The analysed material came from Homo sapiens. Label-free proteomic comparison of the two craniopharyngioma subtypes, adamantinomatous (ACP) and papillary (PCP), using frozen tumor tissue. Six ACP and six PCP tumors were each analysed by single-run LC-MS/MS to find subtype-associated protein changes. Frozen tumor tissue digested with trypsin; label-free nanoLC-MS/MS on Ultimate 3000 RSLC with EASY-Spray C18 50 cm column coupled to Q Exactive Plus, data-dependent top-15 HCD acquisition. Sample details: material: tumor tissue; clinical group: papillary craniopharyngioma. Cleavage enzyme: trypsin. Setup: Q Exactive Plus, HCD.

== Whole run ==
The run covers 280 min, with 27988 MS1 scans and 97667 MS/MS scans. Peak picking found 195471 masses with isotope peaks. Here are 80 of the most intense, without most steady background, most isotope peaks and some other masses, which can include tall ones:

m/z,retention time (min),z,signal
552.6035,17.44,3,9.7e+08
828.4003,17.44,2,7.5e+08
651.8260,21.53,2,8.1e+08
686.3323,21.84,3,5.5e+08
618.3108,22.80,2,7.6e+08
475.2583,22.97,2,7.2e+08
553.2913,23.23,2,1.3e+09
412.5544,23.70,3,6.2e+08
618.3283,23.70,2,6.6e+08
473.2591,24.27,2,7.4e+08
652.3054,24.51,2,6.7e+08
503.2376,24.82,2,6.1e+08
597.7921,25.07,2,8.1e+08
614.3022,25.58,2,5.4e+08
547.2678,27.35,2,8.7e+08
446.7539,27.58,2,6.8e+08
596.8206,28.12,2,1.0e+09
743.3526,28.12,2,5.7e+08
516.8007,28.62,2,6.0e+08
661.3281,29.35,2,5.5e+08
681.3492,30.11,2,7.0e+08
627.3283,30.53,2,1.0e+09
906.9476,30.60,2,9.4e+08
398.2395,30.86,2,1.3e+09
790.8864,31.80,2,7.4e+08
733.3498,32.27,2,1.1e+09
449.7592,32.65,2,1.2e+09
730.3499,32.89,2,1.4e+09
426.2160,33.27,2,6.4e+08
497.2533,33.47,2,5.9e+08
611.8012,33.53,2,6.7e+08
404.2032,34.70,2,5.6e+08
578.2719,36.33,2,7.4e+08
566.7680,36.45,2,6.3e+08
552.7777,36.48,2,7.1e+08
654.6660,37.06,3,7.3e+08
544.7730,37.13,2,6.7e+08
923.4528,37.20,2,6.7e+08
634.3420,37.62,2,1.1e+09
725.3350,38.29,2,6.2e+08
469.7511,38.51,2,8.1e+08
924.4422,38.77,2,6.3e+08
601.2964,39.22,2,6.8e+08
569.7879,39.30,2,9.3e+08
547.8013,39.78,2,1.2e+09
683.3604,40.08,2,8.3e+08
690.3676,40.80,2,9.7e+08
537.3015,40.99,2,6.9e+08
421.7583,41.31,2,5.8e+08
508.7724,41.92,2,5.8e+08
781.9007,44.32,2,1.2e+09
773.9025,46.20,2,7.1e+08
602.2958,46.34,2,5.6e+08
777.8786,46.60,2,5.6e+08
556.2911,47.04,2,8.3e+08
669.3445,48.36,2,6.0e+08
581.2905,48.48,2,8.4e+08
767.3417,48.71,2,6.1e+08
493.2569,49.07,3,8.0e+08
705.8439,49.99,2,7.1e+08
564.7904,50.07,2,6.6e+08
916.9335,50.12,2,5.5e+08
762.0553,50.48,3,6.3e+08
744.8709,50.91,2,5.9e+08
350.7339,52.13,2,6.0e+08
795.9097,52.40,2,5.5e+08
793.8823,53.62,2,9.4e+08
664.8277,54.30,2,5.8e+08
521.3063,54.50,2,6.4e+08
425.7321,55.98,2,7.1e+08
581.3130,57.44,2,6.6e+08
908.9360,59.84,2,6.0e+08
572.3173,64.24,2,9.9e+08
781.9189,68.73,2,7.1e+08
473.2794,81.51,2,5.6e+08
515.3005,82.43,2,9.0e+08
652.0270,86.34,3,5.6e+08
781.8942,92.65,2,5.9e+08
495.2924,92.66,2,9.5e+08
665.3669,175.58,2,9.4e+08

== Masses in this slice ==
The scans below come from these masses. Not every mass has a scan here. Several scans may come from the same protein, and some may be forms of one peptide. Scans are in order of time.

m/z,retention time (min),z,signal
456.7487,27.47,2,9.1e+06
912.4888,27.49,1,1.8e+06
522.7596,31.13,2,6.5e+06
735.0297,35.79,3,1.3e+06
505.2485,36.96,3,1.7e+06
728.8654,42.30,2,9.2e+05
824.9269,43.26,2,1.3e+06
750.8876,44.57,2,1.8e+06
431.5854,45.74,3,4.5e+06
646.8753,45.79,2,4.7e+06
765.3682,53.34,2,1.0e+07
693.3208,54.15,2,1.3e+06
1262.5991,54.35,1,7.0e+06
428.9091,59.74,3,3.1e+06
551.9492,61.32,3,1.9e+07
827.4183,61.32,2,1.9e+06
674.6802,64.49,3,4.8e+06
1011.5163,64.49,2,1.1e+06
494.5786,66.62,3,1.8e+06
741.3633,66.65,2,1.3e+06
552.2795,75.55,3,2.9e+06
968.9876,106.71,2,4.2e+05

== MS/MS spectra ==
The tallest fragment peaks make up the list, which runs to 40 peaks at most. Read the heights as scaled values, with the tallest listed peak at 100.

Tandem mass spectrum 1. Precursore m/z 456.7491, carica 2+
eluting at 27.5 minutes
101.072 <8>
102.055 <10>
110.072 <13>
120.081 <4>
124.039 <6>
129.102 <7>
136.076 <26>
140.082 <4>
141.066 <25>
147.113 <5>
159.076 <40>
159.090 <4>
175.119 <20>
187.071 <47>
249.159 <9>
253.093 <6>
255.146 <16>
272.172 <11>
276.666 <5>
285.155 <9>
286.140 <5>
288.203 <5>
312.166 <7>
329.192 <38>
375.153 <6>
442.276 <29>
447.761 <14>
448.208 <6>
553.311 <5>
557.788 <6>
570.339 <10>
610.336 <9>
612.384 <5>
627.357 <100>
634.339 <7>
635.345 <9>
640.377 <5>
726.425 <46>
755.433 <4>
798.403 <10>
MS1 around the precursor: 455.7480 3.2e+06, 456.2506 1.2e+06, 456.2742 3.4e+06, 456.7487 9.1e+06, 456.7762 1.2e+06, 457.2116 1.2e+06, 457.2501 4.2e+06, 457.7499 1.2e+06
Match: GEVGQIGPR
Conf.: near certain, 99%
Protein: Collagen alpha-1(XI) chain (COL11A1, P12107)
Peak annotations:
101.072 <8> imm. Q
102.055 <10> imm. E
110.072 <13> unassigned
120.081 <4> unassigned
124.039 <6> unassigned
129.102 <7> unassigned
136.076 <26> unassigned
140.082 <4> unassigned
141.066 <25> unassigned
147.113 <5> unassigned
159.076 <40> a2
159.090 <4> unassigned
175.119 <20> y1
187.071 <47> b2
249.159 <9> unassigned
253.093 <6> unassigned
255.146 <16> y2-NH3
272.172 <11> y2
276.666 <5> unassigned
285.155 <9> internal VGQ
286.140 <5> b3
288.203 <5> unassigned
312.166 <7> y3-NH3
329.192 <38> y3
375.153 <6> unassigned
442.276 <29> y4
447.761 <14> unassigned
448.208 <6> unassigned
553.311 <5> y5-NH3
557.788 <6> unassigned
570.339 <10> y5
610.336 <9> y6-NH3
612.384 <5> unassigned
627.357 <100> y6
634.339 <7> unassigned
635.345 <9> unassigned
640.377 <5> unassigned
726.425 <46> y7
755.433 <4> unassigned
798.403 <10> unassigned

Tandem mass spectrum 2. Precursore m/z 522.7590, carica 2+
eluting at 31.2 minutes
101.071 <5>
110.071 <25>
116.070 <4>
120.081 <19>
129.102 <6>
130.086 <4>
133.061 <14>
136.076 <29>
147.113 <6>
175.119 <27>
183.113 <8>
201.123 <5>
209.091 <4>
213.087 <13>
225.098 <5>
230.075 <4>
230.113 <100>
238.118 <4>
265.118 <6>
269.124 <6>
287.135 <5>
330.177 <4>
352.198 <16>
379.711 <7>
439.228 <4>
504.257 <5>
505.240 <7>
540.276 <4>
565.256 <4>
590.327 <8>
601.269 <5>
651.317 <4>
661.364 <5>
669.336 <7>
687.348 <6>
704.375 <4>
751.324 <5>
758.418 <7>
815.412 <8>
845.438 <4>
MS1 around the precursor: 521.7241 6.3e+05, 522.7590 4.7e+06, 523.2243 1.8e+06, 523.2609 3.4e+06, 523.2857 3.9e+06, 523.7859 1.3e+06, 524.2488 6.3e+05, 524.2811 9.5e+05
Match: TLHSTFQPN
Conf.: near certain, 99%
Protein: Myoferlin (MYOF, Q9NZM1)
Peak annotations:
101.071 <5> imm. Q
110.071 <25> imm. H
116.070 <4> unassigned
120.081 <19> imm. F
129.102 <6> unassigned
130.086 <4> unassigned
133.061 <14> y1
136.076 <29> unassigned
147.113 <6> unassigned
175.119 <27> unassigned
183.113 <8> unassigned
201.123 <5> unassigned
209.091 <4> unassigned
213.087 <13> y2-NH3
225.098 <5> internal HS
230.075 <4> unassigned
230.113 <100> y2
238.118 <4> unassigned
265.118 <6> unassigned
269.124 <6> unassigned
287.135 <5> unassigned
330.177 <4> unassigned
352.198 <16> b3
379.711 <7> unassigned
439.228 <4> b4
504.257 <5> unassigned
505.240 <7> y4
540.276 <4> b5
565.256 <4> unassigned
590.327 <8> unassigned
601.269 <5> unassigned
651.317 <4> unassigned
661.364 <5> unassigned
669.336 <7> b6-H2O
687.348 <6> b6
704.375 <4> unassigned
751.324 <5> unassigned
758.418 <7> unassigned
815.412 <8> b7
845.438 <4> unassigned

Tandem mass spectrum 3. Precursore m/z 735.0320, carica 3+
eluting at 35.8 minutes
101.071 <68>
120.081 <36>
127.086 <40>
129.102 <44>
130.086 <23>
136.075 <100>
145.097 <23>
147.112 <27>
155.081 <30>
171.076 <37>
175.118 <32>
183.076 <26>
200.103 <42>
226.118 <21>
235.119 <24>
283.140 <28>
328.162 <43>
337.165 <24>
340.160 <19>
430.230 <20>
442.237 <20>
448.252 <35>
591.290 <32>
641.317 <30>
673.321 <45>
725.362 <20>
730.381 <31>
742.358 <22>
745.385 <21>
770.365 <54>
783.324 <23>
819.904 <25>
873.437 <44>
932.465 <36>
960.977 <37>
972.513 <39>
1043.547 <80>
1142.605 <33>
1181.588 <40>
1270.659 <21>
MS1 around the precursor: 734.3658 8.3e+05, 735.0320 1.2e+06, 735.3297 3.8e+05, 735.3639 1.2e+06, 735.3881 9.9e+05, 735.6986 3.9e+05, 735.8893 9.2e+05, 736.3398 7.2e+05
Match: GPQGPQGPVGFP[Oxidation]GP[Oxidation]KGP[Oxidation]P[Oxidation]GP[Oxidation]P[Oxidation]GK
Conf.: toss-up, 40%
Lower-ranked matches: something unlisted, toss-up, 60%
Protein: Collagen alpha-1(XI) chain (COL11A1, P12107), if the peptide is right
Peak annotations:
101.071 <68> imm. Q
120.081 <36> imm. F
127.086 <40> a2
129.102 <44> y1-H2O
130.086 <23> y1-NH3
136.075 <100> unassigned
145.097 <23> unassigned
147.112 <27> y1
155.081 <30> b2
171.076 <37> unassigned
175.118 <32> unassigned
183.076 <26> unassigned
200.103 <42> unassigned
226.118 <21> unassigned
235.119 <24> unassigned
283.140 <28> b3
328.162 <43> unassigned
337.165 <24> unassigned
340.160 <19> b4
430.230 <20> y4
442.237 <20> unassigned
448.252 <35> unassigned
591.290 <32> y12^2
641.317 <30> unassigned
673.321 <45> unassigned
725.362 <20> unassigned
730.381 <31> unassigned
742.358 <22> unassigned
745.385 <21> unassigned
770.365 <54> y8
783.324 <23> unassigned
819.904 <25> y17^2
873.437 <44> unassigned
932.465 <36> y19^2
960.977 <37> y20^2
972.513 <39> unassigned
1043.547 <80> unassigned
1142.605 <33> unassigned
1181.588 <40> y12
1270.659 <21> unassigned

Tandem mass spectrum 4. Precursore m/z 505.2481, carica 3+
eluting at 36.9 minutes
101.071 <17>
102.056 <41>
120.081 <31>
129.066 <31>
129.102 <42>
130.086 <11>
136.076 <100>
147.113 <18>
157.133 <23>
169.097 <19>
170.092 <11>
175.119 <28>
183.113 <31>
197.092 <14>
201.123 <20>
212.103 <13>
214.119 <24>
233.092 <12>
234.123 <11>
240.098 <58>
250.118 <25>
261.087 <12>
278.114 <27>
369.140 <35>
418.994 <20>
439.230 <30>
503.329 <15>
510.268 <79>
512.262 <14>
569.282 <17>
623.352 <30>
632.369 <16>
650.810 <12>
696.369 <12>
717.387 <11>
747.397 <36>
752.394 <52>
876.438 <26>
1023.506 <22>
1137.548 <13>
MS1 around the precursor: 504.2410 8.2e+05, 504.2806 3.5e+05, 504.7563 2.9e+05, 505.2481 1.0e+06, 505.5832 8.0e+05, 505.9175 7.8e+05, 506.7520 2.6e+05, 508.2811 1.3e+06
Match: VNYNFEDETVRK
Conf.: near certain, 99%
Protein: 2'-5'-oligoadenylate synthase 2 (OAS2, P29728)
Peak annotations:
101.071 <17> unassigned
102.056 <41> imm. E
120.081 <31> imm. F
129.066 <31> unassigned
129.102 <42> y1-H2O
130.086 <11> y1-NH3
136.076 <100> imm. Y
147.113 <18> y1
157.133 <23> unassigned
169.097 <19> unassigned
170.092 <11> unassigned
175.119 <28> unassigned
183.113 <31> unassigned
197.092 <14> b2-NH3
201.123 <20> unassigned
212.103 <13> unassigned
214.119 <24> b2
233.092 <12> unassigned
234.123 <11> unassigned
240.098 <58> unassigned
250.118 <25> unassigned
261.087 <12> unassigned
278.114 <27> unassigned
369.140 <35> unassigned
418.994 <20> unassigned
439.230 <30> unassigned
503.329 <15> y4
510.268 <79> unassigned
512.262 <14> y8^2
569.282 <17> y9^2
623.352 <30> unassigned
632.369 <16> y5
650.810 <12> y10^2
696.369 <12> unassigned
717.387 <11> unassigned
747.397 <36> y6
752.394 <52> unassigned
876.438 <26> y7
1023.506 <22> y8
1137.548 <13> y9

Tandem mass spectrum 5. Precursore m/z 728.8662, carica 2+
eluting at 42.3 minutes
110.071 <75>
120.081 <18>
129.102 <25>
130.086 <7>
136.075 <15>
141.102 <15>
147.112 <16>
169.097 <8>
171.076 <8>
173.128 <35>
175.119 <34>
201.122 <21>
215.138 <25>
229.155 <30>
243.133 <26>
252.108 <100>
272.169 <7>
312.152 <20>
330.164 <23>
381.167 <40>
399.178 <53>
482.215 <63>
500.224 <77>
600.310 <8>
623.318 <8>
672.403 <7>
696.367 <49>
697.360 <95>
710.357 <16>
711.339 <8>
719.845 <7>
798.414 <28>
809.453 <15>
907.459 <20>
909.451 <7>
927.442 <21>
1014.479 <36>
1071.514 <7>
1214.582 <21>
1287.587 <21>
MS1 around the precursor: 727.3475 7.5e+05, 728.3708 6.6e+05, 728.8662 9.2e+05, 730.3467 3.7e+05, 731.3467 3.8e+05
Match: LESLSETPGPSSPR
Conf.: near certain, 99%
Protein: Rho guanine nucleotide exchange factor 5 (ARHGEF5, Q12774)
Peak annotations:
110.071 <75> unassigned
120.081 <18> unassigned
129.102 <25> unassigned
130.086 <7> unassigned
136.075 <15> unassigned
141.102 <15> unassigned
147.112 <16> unassigned
169.097 <8> unassigned
171.076 <8> unassigned
173.128 <35> unassigned
175.119 <34> y1
201.122 <21> unassigned
215.138 <25> a2
229.155 <30> unassigned
243.133 <26> b2
252.108 <100> unassigned
272.169 <7> y2
312.152 <20> b3-H2O
330.164 <23> b3
381.167 <40> unassigned
399.178 <53> unassigned
482.215 <63> unassigned
500.224 <77> unassigned
600.310 <8> y6
623.318 <8> unassigned
672.403 <7> unassigned
696.367 <49> unassigned
697.360 <95> y7
710.357 <16> unassigned
711.339 <8> unassigned
719.845 <7> p-H2O^2
798.414 <28> y8
809.453 <15> unassigned
907.459 <20> unassigned
909.451 <7> y9-H2O
927.442 <21> y9
1014.479 <36> y10
1071.514 <7> unassigned
1214.582 <21> y12
1287.587 <21> unassigned

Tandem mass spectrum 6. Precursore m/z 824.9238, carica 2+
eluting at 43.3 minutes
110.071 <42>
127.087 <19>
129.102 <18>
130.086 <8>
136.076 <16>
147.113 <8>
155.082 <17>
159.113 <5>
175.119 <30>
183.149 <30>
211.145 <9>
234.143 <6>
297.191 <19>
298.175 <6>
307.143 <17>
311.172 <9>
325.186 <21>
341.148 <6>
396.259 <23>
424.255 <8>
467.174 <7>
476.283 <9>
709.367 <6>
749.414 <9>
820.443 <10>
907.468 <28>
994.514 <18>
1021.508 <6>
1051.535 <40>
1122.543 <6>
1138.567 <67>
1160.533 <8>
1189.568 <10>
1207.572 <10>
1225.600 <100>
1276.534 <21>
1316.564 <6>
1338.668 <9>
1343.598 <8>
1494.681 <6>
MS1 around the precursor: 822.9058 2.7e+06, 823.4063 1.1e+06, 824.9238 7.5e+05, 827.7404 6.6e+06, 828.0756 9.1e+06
Match: VGGPISSGSSASSVTVTR
Conf.: near certain, 99%
Protein: Prelamin-A/C (LMNA, P02545)
Peak annotations:
110.071 <42> unassigned
127.087 <19> internal GP-CO
129.102 <18> a2
130.086 <8> unassigned
136.076 <16> unassigned
147.113 <8> unassigned
155.082 <17> internal GP
159.113 <5> unassigned
175.119 <30> y1
183.149 <30> internal PI-CO
211.145 <9> internal PI
234.143 <6> unassigned
297.191 <19> unassigned
298.175 <6> internal PIS
307.143 <17> unassigned
311.172 <9> b4
325.186 <21> internal GGPI
341.148 <6> unassigned
396.259 <23> a5
424.255 <8> b5
467.174 <7> unassigned
476.283 <9> y4
709.367 <6> y15-H2O^2
749.414 <9> y7
820.443 <10> y8
907.468 <28> unassigned
994.514 <18> y10
1021.508 <6> unassigned
1051.535 <40> y11
1122.543 <6> unassigned
1138.567 <67> y12
1160.533 <8> unassigned
1189.568 <10> unassigned
1207.572 <10> unassigned
1225.600 <100> y13
1276.534 <21> unassigned
1316.564 <6> unassigned
1338.668 <9> unassigned
1343.598 <8> unassigned
1494.681 <6> unassigned

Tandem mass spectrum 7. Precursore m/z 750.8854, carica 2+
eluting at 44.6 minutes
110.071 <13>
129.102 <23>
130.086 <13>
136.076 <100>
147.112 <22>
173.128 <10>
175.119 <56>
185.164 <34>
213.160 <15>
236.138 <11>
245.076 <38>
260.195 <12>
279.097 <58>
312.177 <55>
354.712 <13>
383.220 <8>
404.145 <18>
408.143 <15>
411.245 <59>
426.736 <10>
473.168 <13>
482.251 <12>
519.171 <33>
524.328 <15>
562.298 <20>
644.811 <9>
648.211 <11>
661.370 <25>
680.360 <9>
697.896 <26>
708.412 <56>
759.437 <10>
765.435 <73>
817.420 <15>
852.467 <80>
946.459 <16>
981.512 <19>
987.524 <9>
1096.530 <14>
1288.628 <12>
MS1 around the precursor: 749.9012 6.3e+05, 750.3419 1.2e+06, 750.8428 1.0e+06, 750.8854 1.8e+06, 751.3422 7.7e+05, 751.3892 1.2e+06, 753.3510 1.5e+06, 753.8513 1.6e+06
Match: VLENVEHYQELK
Conf.: near certain, 99%
Protein: Alpha-1,3/1,6-mannosyltransferase ALG2 (ALG2, Q9H553)
Peak annotations:
110.071 <13> imm. H
129.102 <23> y1-H2O
130.086 <13> y1-NH3
136.076 <100> imm. Y
147.112 <22> y1
173.128 <10> unassigned
175.119 <56> unassigned
185.164 <34> a2
213.160 <15> b2
236.138 <11> unassigned
245.076 <38> unassigned
260.195 <12> y2
279.097 <58> unassigned
312.177 <55> unassigned
354.712 <13> unassigned
383.220 <8> unassigned
404.145 <18> unassigned
408.143 <15> unassigned
411.245 <59> unassigned
426.736 <10> unassigned
473.168 <13> unassigned
482.251 <12> unassigned
519.171 <33> unassigned
524.328 <15> unassigned
562.298 <20> unassigned
644.811 <9> y10^2
648.211 <11> unassigned
661.370 <25> unassigned
680.360 <9> y5
697.896 <26> unassigned
708.412 <56> unassigned
759.437 <10> unassigned
765.435 <73> unassigned
817.420 <15> y6
852.467 <80> unassigned
946.459 <16> y7
981.512 <19> unassigned
987.524 <9> unassigned
1096.530 <14> unassigned
1288.628 <12> y10

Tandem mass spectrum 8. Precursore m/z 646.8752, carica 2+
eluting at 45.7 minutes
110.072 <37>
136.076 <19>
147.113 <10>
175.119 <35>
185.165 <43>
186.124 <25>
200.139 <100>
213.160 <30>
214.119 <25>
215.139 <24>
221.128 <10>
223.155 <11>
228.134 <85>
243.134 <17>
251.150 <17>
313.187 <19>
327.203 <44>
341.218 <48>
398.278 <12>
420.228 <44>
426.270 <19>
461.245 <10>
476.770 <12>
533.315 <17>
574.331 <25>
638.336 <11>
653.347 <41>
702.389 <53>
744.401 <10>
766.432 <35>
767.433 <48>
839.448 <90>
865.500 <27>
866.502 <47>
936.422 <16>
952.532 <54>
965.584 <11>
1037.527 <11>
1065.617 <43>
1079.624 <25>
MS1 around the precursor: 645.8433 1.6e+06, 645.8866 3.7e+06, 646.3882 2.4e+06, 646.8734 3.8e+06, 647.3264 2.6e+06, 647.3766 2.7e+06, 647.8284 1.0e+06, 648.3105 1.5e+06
Match: NILLHQLQSAR
Conf.: near certain, 99%
Protein: 2'-5'-oligoadenylate synthase 2 (OAS2, P29728)
Peak annotations:
110.072 <37> imm. H
136.076 <19> unassigned
147.113 <10> unassigned
175.119 <35> y1
185.165 <43> unassigned
186.124 <25> unassigned
200.139 <100> a2
213.160 <30> unassigned
214.119 <25> unassigned
215.139 <24> unassigned
221.128 <10> unassigned
223.155 <11> internal LH-CO
228.134 <85> b2
243.134 <17> unassigned
251.150 <17> internal LH
313.187 <19> unassigned
327.203 <44> unassigned
341.218 <48> b3
398.278 <12> unassigned
420.228 <44> y7^2
426.270 <19> unassigned
461.245 <10> y4
476.770 <12> y8^2
533.315 <17> y9^2
574.331 <25> y5
638.336 <11> unassigned
653.347 <41> unassigned
702.389 <53> y6
744.401 <10> unassigned
766.432 <35> unassigned
767.433 <48> unassigned
839.448 <90> y7
865.500 <27> unassigned
866.502 <47> unassigned
936.422 <16> unassigned
952.532 <54> y8
965.584 <11> unassigned
1037.527 <11> unassigned
1065.617 <43> y9
1079.624 <25> unassigned

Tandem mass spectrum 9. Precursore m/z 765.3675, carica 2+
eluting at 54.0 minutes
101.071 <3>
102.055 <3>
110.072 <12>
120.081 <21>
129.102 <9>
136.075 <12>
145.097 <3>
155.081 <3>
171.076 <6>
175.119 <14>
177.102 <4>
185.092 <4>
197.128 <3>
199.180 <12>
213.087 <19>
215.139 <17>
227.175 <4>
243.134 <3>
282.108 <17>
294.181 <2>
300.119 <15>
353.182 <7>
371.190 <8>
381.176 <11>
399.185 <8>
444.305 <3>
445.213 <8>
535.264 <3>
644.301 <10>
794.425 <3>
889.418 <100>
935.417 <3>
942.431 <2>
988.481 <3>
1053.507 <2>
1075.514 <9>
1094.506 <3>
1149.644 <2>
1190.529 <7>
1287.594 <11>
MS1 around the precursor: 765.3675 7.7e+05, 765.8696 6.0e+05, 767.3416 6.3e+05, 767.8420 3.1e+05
Match: ELPDSVPQEC[Carbamidomethyl]TVR
Conf.: near certain, 99%
Protein: Myoferlin (MYOF, Q9NZM1)
Peak annotations:
101.071 <3> imm. Q
102.055 <3> a1
110.072 <12> unassigned
120.081 <21> unassigned
129.102 <9> unassigned
136.075 <12> unassigned
145.097 <3> unassigned
155.081 <3> unassigned
171.076 <6> unassigned
175.119 <14> y1
177.102 <4> unassigned
185.092 <4> internal PD-CO
197.128 <3> internal VP
199.180 <12> unassigned
213.087 <19> internal PD
215.139 <17> a2
227.175 <4> unassigned
243.134 <3> b2
282.108 <17> internal PDS-H2O
294.181 <2> unassigned
300.119 <15> internal PDS
353.182 <7> unassigned
371.190 <8> unassigned
381.176 <11> unassigned
399.185 <8> internal PDSV
444.305 <3> unassigned
445.213 <8> y7^2
535.264 <3> y4
644.301 <10> y11^2
794.425 <3> unassigned
889.418 <100> y7
935.417 <3> unassigned
942.431 <2> unassigned
988.481 <3> y8
1053.507 <2> unassigned
1075.514 <9> y9
1094.506 <3> unassigned
1149.644 <2> unassigned
1190.529 <7> unassigned
1287.594 <11> y11

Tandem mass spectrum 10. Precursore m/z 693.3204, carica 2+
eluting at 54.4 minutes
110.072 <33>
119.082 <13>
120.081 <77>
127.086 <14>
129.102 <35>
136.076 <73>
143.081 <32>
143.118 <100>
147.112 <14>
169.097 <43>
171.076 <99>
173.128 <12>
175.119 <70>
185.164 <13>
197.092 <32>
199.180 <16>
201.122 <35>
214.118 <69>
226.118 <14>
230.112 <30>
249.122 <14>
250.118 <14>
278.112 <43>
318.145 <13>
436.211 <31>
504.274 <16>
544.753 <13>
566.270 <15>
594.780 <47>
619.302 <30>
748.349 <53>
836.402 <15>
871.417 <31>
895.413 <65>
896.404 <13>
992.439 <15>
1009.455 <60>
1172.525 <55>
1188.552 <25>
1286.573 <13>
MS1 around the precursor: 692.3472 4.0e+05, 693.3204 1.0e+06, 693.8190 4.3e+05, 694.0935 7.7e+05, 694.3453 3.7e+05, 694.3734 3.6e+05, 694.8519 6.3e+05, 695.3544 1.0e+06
Compared with scan 4, the neutral mass is about 128.10 Da lighter. Shared peaks include scan 4's b2. Moved by the same mass: scan 4's y5 to 504.27 (y4 here), y6 to 619.30 (y5 here), y7 to 748.35 (y6 here), y8 to 895.41 (y7 here), y9 to 1009.46 (y8 here).
Match: VNYNFEDETVR
Conf.: near certain, 99%
Protein: 2'-5'-oligoadenylate synthase 2 (OAS2, P29728)
Peak annotations:
110.072 <33> unassigned
119.082 <13> unassigned
120.081 <77> imm. F
127.086 <14> unassigned
129.102 <35> unassigned
136.076 <73> imm. Y
143.081 <32> unassigned
143.118 <100> unassigned
147.112 <14> unassigned
169.097 <43> unassigned
171.076 <99> unassigned
173.128 <12> internal TV-CO
175.119 <70> y1
185.164 <13> unassigned
197.092 <32> b2-NH3
199.180 <16> unassigned
201.122 <35> internal TV
214.118 <69> b2
226.118 <14> unassigned
230.112 <30> unassigned
249.122 <14> unassigned
250.118 <14> internal NY-CO
278.112 <43> internal NY
318.145 <13> unassigned
436.211 <31> unassigned
504.274 <16> y4
544.753 <13> unassigned
566.270 <15> unassigned
594.780 <47> unassigned
619.302 <30> y5
748.349 <53> y6
836.402 <15> unassigned
871.417 <31> unassigned
895.413 <65> y7
896.404 <13> unassigned
992.439 <15> y8-NH3
1009.455 <60> y8
1172.525 <55> y9
1188.552 <25> unassigned
1286.573 <13> y10

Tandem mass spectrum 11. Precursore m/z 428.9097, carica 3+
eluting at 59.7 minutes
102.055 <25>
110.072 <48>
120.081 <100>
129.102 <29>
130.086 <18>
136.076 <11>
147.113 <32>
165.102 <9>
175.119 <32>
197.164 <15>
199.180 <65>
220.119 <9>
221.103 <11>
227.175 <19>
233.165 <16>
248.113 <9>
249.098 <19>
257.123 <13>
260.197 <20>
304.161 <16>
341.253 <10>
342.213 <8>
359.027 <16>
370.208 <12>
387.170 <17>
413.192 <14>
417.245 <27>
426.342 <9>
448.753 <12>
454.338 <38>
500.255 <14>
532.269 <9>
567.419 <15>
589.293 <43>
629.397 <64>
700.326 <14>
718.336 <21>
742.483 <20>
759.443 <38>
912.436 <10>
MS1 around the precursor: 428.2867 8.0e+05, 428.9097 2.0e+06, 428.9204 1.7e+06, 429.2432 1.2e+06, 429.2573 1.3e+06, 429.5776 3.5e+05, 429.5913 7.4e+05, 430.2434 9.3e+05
Match: LFQHPSMAIIK
Conf.: near certain, 99%
Protein: DnaJ homolog subfamily C member 13 (DNAJC13, O75165)
Peak annotations:
102.055 <25> unassigned
110.072 <48> imm. H
120.081 <100> imm. F
129.102 <29> y1-H2O
130.086 <18> y1-NH3
136.076 <11> unassigned
147.113 <32> y1
165.102 <9> unassigned
175.119 <32> unassigned
197.164 <15> unassigned
199.180 <65> unassigned
220.119 <9> unassigned
221.103 <11> unassigned
227.175 <19> unassigned
233.165 <16> a2
248.113 <9> unassigned
249.098 <19> unassigned
257.123 <13> unassigned
260.197 <20> y2
304.161 <16> unassigned
341.253 <10> unassigned
342.213 <8> unassigned
359.027 <16> unassigned
370.208 <12> unassigned
387.170 <17> internal PSMA
413.192 <14> internal FQH
417.245 <27> unassigned
426.342 <9> unassigned
448.753 <12> y8^2
454.338 <38> unassigned
500.255 <14> internal PSMAI
532.269 <9> unassigned
567.419 <15> unassigned
589.293 <43> unassigned
629.397 <64> unassigned
700.326 <14> unassigned
718.336 <21> unassigned
742.483 <20> unassigned
759.443 <38> y7
912.436 <10> b8
Another precursor seems to contribute: KLVIIEGDLER, charge 3, m/z 428.92; its peaks: 175.12 (y1), 304.16 (y2), 341.25 (b3), 417.25 (y3), 454.34 (b4), 532.27 (y4), 567.42 (b5), 589.29 (y5), 718.34 (y6)

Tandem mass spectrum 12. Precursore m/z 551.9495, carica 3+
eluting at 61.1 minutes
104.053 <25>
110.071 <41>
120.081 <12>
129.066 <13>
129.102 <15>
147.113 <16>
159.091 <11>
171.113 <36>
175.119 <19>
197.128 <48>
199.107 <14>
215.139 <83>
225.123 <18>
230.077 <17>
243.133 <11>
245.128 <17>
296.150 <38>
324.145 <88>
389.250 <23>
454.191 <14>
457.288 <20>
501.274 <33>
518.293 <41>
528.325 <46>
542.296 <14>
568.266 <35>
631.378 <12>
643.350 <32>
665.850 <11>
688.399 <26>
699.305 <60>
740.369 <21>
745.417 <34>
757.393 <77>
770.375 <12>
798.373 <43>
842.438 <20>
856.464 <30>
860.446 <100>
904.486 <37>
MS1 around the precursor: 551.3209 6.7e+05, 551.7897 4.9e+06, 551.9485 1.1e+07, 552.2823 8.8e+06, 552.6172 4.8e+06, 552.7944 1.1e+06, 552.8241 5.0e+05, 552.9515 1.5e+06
Match: HWPFMVVNDAGRPK
Conf.: near certain, 99%
Protein: Heat shock cognate 71 kDa protein (HSPA8, P11142)
Peak annotations:
104.053 <25> imm. M
110.071 <41> imm. H
120.081 <12> imm. F
129.066 <13> internal AG
129.102 <15> y1-H2O
147.113 <16> y1
159.091 <11> imm. W
171.113 <36> unassigned
175.119 <19> unassigned
197.128 <48> unassigned
199.107 <14> unassigned
215.139 <83> unassigned
225.123 <18> unassigned
230.077 <17> internal ND
243.133 <11> unassigned
245.128 <17> internal PF
296.150 <38> a2
324.145 <88> b2
389.250 <23> unassigned
454.191 <14> unassigned
457.288 <20> y4
501.274 <33> unassigned
518.293 <41> unassigned
528.325 <46> y5
542.296 <14> unassigned
568.266 <35> b4
631.378 <12> unassigned
643.350 <32> y6
665.850 <11> y12^2
688.399 <26> unassigned
699.305 <60> b5
740.369 <21> y7-NH3
745.417 <34> unassigned
757.393 <77> y7
770.375 <12> a6
798.373 <43> b6
842.438 <20> unassigned
856.464 <30> y8
860.446 <100> unassigned
904.486 <37> unassigned

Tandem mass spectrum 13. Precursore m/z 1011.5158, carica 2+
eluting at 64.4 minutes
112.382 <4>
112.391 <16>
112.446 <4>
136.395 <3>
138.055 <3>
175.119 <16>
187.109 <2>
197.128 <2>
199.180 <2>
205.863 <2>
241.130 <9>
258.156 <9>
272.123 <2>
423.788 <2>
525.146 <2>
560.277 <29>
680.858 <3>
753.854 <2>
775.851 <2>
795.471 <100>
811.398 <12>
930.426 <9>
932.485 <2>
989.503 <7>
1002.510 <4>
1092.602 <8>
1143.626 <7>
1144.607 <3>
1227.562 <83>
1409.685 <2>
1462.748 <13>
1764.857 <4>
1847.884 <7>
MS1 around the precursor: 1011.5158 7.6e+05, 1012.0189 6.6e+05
Match: TRPVILDPAEPTGDVGGGDR
Conf.: very likely, 90%
Protein: 2'-5'-oligoadenylate synthase 2 (OAS2, P29728)
Peak annotations:
112.382 <4> unassigned
112.391 <16> unassigned
112.446 <4> unassigned
136.395 <3> unassigned
138.055 <3> unassigned
175.119 <16> y1
187.109 <2> unassigned
197.128 <2> internal PV
199.180 <2> unassigned
205.863 <2> unassigned
241.130 <9> b2-NH3
258.156 <9> b2
272.123 <2> internal GDV
423.788 <2> unassigned
525.146 <2> unassigned
560.277 <29> y6
680.858 <3> unassigned
753.854 <2> unassigned
775.851 <2> unassigned
795.471 <100> b7
811.398 <12> unassigned
930.426 <9> y10
932.485 <2> unassigned
989.503 <7> unassigned
1002.510 <4> p-H2O^2
1092.602 <8> b10
1143.626 <7> unassigned
1144.607 <3> unassigned
1227.562 <83> y13
1409.685 <2> unassigned
1462.748 <13> b14
1764.857 <4> y18
1847.884 <7> unassigned

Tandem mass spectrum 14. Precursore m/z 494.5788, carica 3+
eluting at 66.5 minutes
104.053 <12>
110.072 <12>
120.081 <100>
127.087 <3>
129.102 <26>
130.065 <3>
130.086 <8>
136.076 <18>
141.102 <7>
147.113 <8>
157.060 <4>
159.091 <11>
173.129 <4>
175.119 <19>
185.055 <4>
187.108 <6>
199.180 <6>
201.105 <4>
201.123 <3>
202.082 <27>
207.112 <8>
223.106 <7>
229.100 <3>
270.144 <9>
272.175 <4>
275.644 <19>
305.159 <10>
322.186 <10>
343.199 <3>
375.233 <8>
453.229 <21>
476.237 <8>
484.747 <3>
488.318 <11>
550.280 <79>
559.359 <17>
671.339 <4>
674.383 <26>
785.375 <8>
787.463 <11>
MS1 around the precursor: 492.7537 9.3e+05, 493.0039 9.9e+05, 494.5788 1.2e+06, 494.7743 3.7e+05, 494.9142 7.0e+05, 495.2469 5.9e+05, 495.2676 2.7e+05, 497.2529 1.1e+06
Match: VKDVNDNFPMFR
Conf.: near certain, 99%
Protein: Desmoglein-3 (DSG3, P32926)
Peak annotations:
104.053 <12> imm. M
110.072 <12> unassigned
120.081 <100> imm. F
127.087 <3> unassigned
129.102 <26> unassigned
130.065 <3> unassigned
130.086 <8> unassigned
136.076 <18> unassigned
141.102 <7> unassigned
147.113 <8> unassigned
157.060 <4> unassigned
159.091 <11> unassigned
173.129 <4> unassigned
175.119 <19> y1
185.055 <4> unassigned
187.108 <6> unassigned
199.180 <6> unassigned
201.105 <4> internal PM-CO
201.123 <3> unassigned
202.082 <27> unassigned
207.112 <8> unassigned
223.106 <7> unassigned
229.100 <3> internal PM
270.144 <9> b5-NH3^2
272.175 <4> unassigned
275.644 <19> y4^2
305.159 <10> y2-NH3
322.186 <10> y2
343.199 <3> b3
375.233 <8> unassigned
453.229 <21> y3
476.237 <8> unassigned
484.747 <3> unassigned
488.318 <11> unassigned
550.280 <79> y4
559.359 <17> unassigned
671.339 <4> b6
674.383 <26> unassigned
785.375 <8> b7
787.463 <11> unassigned

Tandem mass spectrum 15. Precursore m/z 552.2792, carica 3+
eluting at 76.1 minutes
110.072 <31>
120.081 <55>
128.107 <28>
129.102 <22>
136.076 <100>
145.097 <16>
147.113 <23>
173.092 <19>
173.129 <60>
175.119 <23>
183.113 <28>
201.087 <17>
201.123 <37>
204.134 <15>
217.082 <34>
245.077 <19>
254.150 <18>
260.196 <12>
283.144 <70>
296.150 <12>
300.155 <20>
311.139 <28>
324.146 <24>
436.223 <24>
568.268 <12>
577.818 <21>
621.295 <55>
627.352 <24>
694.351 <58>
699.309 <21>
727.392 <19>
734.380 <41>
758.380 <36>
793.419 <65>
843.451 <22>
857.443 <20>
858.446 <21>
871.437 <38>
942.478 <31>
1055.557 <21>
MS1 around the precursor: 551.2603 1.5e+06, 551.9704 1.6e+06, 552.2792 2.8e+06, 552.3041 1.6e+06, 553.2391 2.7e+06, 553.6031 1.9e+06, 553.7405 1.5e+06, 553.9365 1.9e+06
Against scan 12, the neutral mass is about 0.99 Da heavier. Recurring here: scan 12's b2, b4, b5 and y1. Shifted by that mass: scan 12's y7 to 758.38, y8 to 857.44.
Match: HWPFMVVN[Deamidated]DAGRPK
Conf.: toss-up, 60%
Lower-ranked matches: HWPFMVVNDAGR[Deamidated]PK, long shot, 10%; something unlisted, long shot, 30%
Same sequence; the site is what is uncertain.
Protein: Heat shock cognate 71 kDa protein (HSPA8, P11142), if the peptide is right
Peak annotations, taking the likeliest candidate:
110.072 <31> imm. H
120.081 <55> imm. F
128.107 <28> unassigned
129.102 <22> y1-H2O
136.076 <100> unassigned
145.097 <16> unassigned
147.113 <23> y1
173.092 <19> unassigned
173.129 <60> unassigned
175.119 <23> unassigned
183.113 <28> unassigned
201.087 <17> unassigned
201.123 <37> unassigned
204.134 <15> unassigned
217.082 <34> unassigned
245.077 <19> unassigned
254.150 <18> unassigned
260.196 <12> unassigned
283.144 <70> unassigned
296.150 <12> a2
300.155 <20> unassigned
311.139 <28> unassigned
324.146 <24> b2
436.223 <24> unassigned
568.268 <12> b4
577.818 <21> unassigned
621.295 <55> unassigned
627.352 <24> unassigned
694.351 <58> unassigned
699.309 <21> b5
727.392 <19> unassigned
734.380 <41> unassigned
758.380 <36> y7
793.419 <65> unassigned
843.451 <22> unassigned
857.443 <20> y8
858.446 <21> y8 iso1
871.437 <38> unassigned
942.478 <31> unassigned
1055.557 <21> unassigned

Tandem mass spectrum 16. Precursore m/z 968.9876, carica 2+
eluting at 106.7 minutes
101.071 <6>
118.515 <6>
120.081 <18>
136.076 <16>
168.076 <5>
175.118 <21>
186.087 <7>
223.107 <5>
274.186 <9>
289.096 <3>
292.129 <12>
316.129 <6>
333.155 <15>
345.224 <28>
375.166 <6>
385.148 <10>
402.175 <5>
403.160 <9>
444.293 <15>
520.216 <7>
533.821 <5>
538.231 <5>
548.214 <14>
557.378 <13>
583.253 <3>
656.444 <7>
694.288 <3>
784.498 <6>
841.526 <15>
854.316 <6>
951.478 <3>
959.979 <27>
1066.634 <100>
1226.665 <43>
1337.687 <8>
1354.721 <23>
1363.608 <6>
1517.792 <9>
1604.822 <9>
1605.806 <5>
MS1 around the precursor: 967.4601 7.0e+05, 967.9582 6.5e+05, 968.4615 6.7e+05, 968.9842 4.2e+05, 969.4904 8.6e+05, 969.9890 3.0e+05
Match: QGFSYQC[Carbamidomethyl]PQGQVIVAVR
Conf.: near certain, 99%
Protein: Dermatopontin (DPT, Q07507)
Peak annotations:
101.071 <6> a1
118.515 <6> unassigned
120.081 <18> imm. F
136.076 <16> imm. Y
168.076 <5> b2-H2O
175.118 <21> y1
186.087 <7> b2
223.107 <5> unassigned
274.186 <9> y2
289.096 <3> internal QC[Carbamidomethyl]
292.129 <12> internal YQ
316.129 <6> b3-NH3
333.155 <15> b3
345.224 <28> y3
375.166 <6> unassigned
385.148 <10> unassigned
402.175 <5> b4-H2O
403.160 <9> b4-NH3
444.293 <15> y4
520.216 <7> unassigned
533.821 <5> y10^2
538.231 <5> unassigned
548.214 <14> unassigned
557.378 <13> y5
583.253 <3> b5
656.444 <7> y6
694.288 <3> b6-NH3
784.498 <6> y7
841.526 <15> y8
854.316 <6> b7-NH3
951.478 <3> unassigned
959.979 <27> p-H2O^2
1066.634 <100> y10
1226.665 <43> y11
1337.687 <8> y12-NH3
1354.721 <23> y12
1363.608 <6> unassigned
1517.792 <9> y13
1604.822 <9> y14
1605.806 <5> unassigned

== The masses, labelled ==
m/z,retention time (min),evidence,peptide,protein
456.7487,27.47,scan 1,GEVGQIGPR,COL11A1
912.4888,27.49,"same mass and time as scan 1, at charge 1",GEVGQIGPR,COL11A1
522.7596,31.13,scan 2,TLHSTFQPN,MYOF
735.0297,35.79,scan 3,GPQGPQGPVGFP[Oxidation]GP[Oxidation]KGP[Oxidation]P[Oxidation]GP[Oxidation]P[Oxidation]GK (only a guess),"COL11A1, if the peptide is right"
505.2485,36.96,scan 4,VNYNFEDETVRK,OAS2
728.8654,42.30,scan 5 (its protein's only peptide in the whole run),LESLSETPGPSSPR,ARHGEF5 (rests on one peptide)
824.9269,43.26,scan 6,VGGPISSGSSASSVTVTR,LMNA
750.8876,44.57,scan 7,VLENVEHYQELK,ALG2
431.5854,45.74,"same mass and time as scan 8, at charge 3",NILLHQLQSAR,OAS2
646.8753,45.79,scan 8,NILLHQLQSAR,OAS2
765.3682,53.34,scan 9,ELPDSVPQEC[Carbamidomethyl]TVR,MYOF
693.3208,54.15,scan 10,VNYNFEDETVR,OAS2
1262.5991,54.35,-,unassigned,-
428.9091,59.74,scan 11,LFQHPSMAIIK,DNAJC13
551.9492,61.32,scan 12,HWPFMVVNDAGRPK,HSPA8
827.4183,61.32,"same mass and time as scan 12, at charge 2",HWPFMVVNDAGRPK,HSPA8
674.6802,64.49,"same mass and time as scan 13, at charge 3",TRPVILDPAEPTGDVGGGDR,OAS2
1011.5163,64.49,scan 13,TRPVILDPAEPTGDVGGGDR,OAS2
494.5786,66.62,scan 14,VKDVNDNFPMFR,DSG3
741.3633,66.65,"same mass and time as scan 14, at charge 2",VKDVNDNFPMFR,DSG3
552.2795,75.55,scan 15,HWPFMVVN[Deamidated]DAGRPK (uncertain),"HSPA8, if the peptide is right"
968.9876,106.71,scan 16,QGFSYQC[Carbamidomethyl]PQGQVIVAVR,DPT

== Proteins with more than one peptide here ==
- Scans 2 and 9: 2 peptides of Myoferlin (MYOF, Q9NZM1). These scans cover residues 1544-1556 and 1746-1754 of its 2061 residues.
- Scans 4, 8, 10 and 13: 4 peptides of 2'-5'-oligoadenylate synthase 2 (OAS2, P29728). These scans cover residues 278-288, 611-622 and 631-650 of its 719 residues.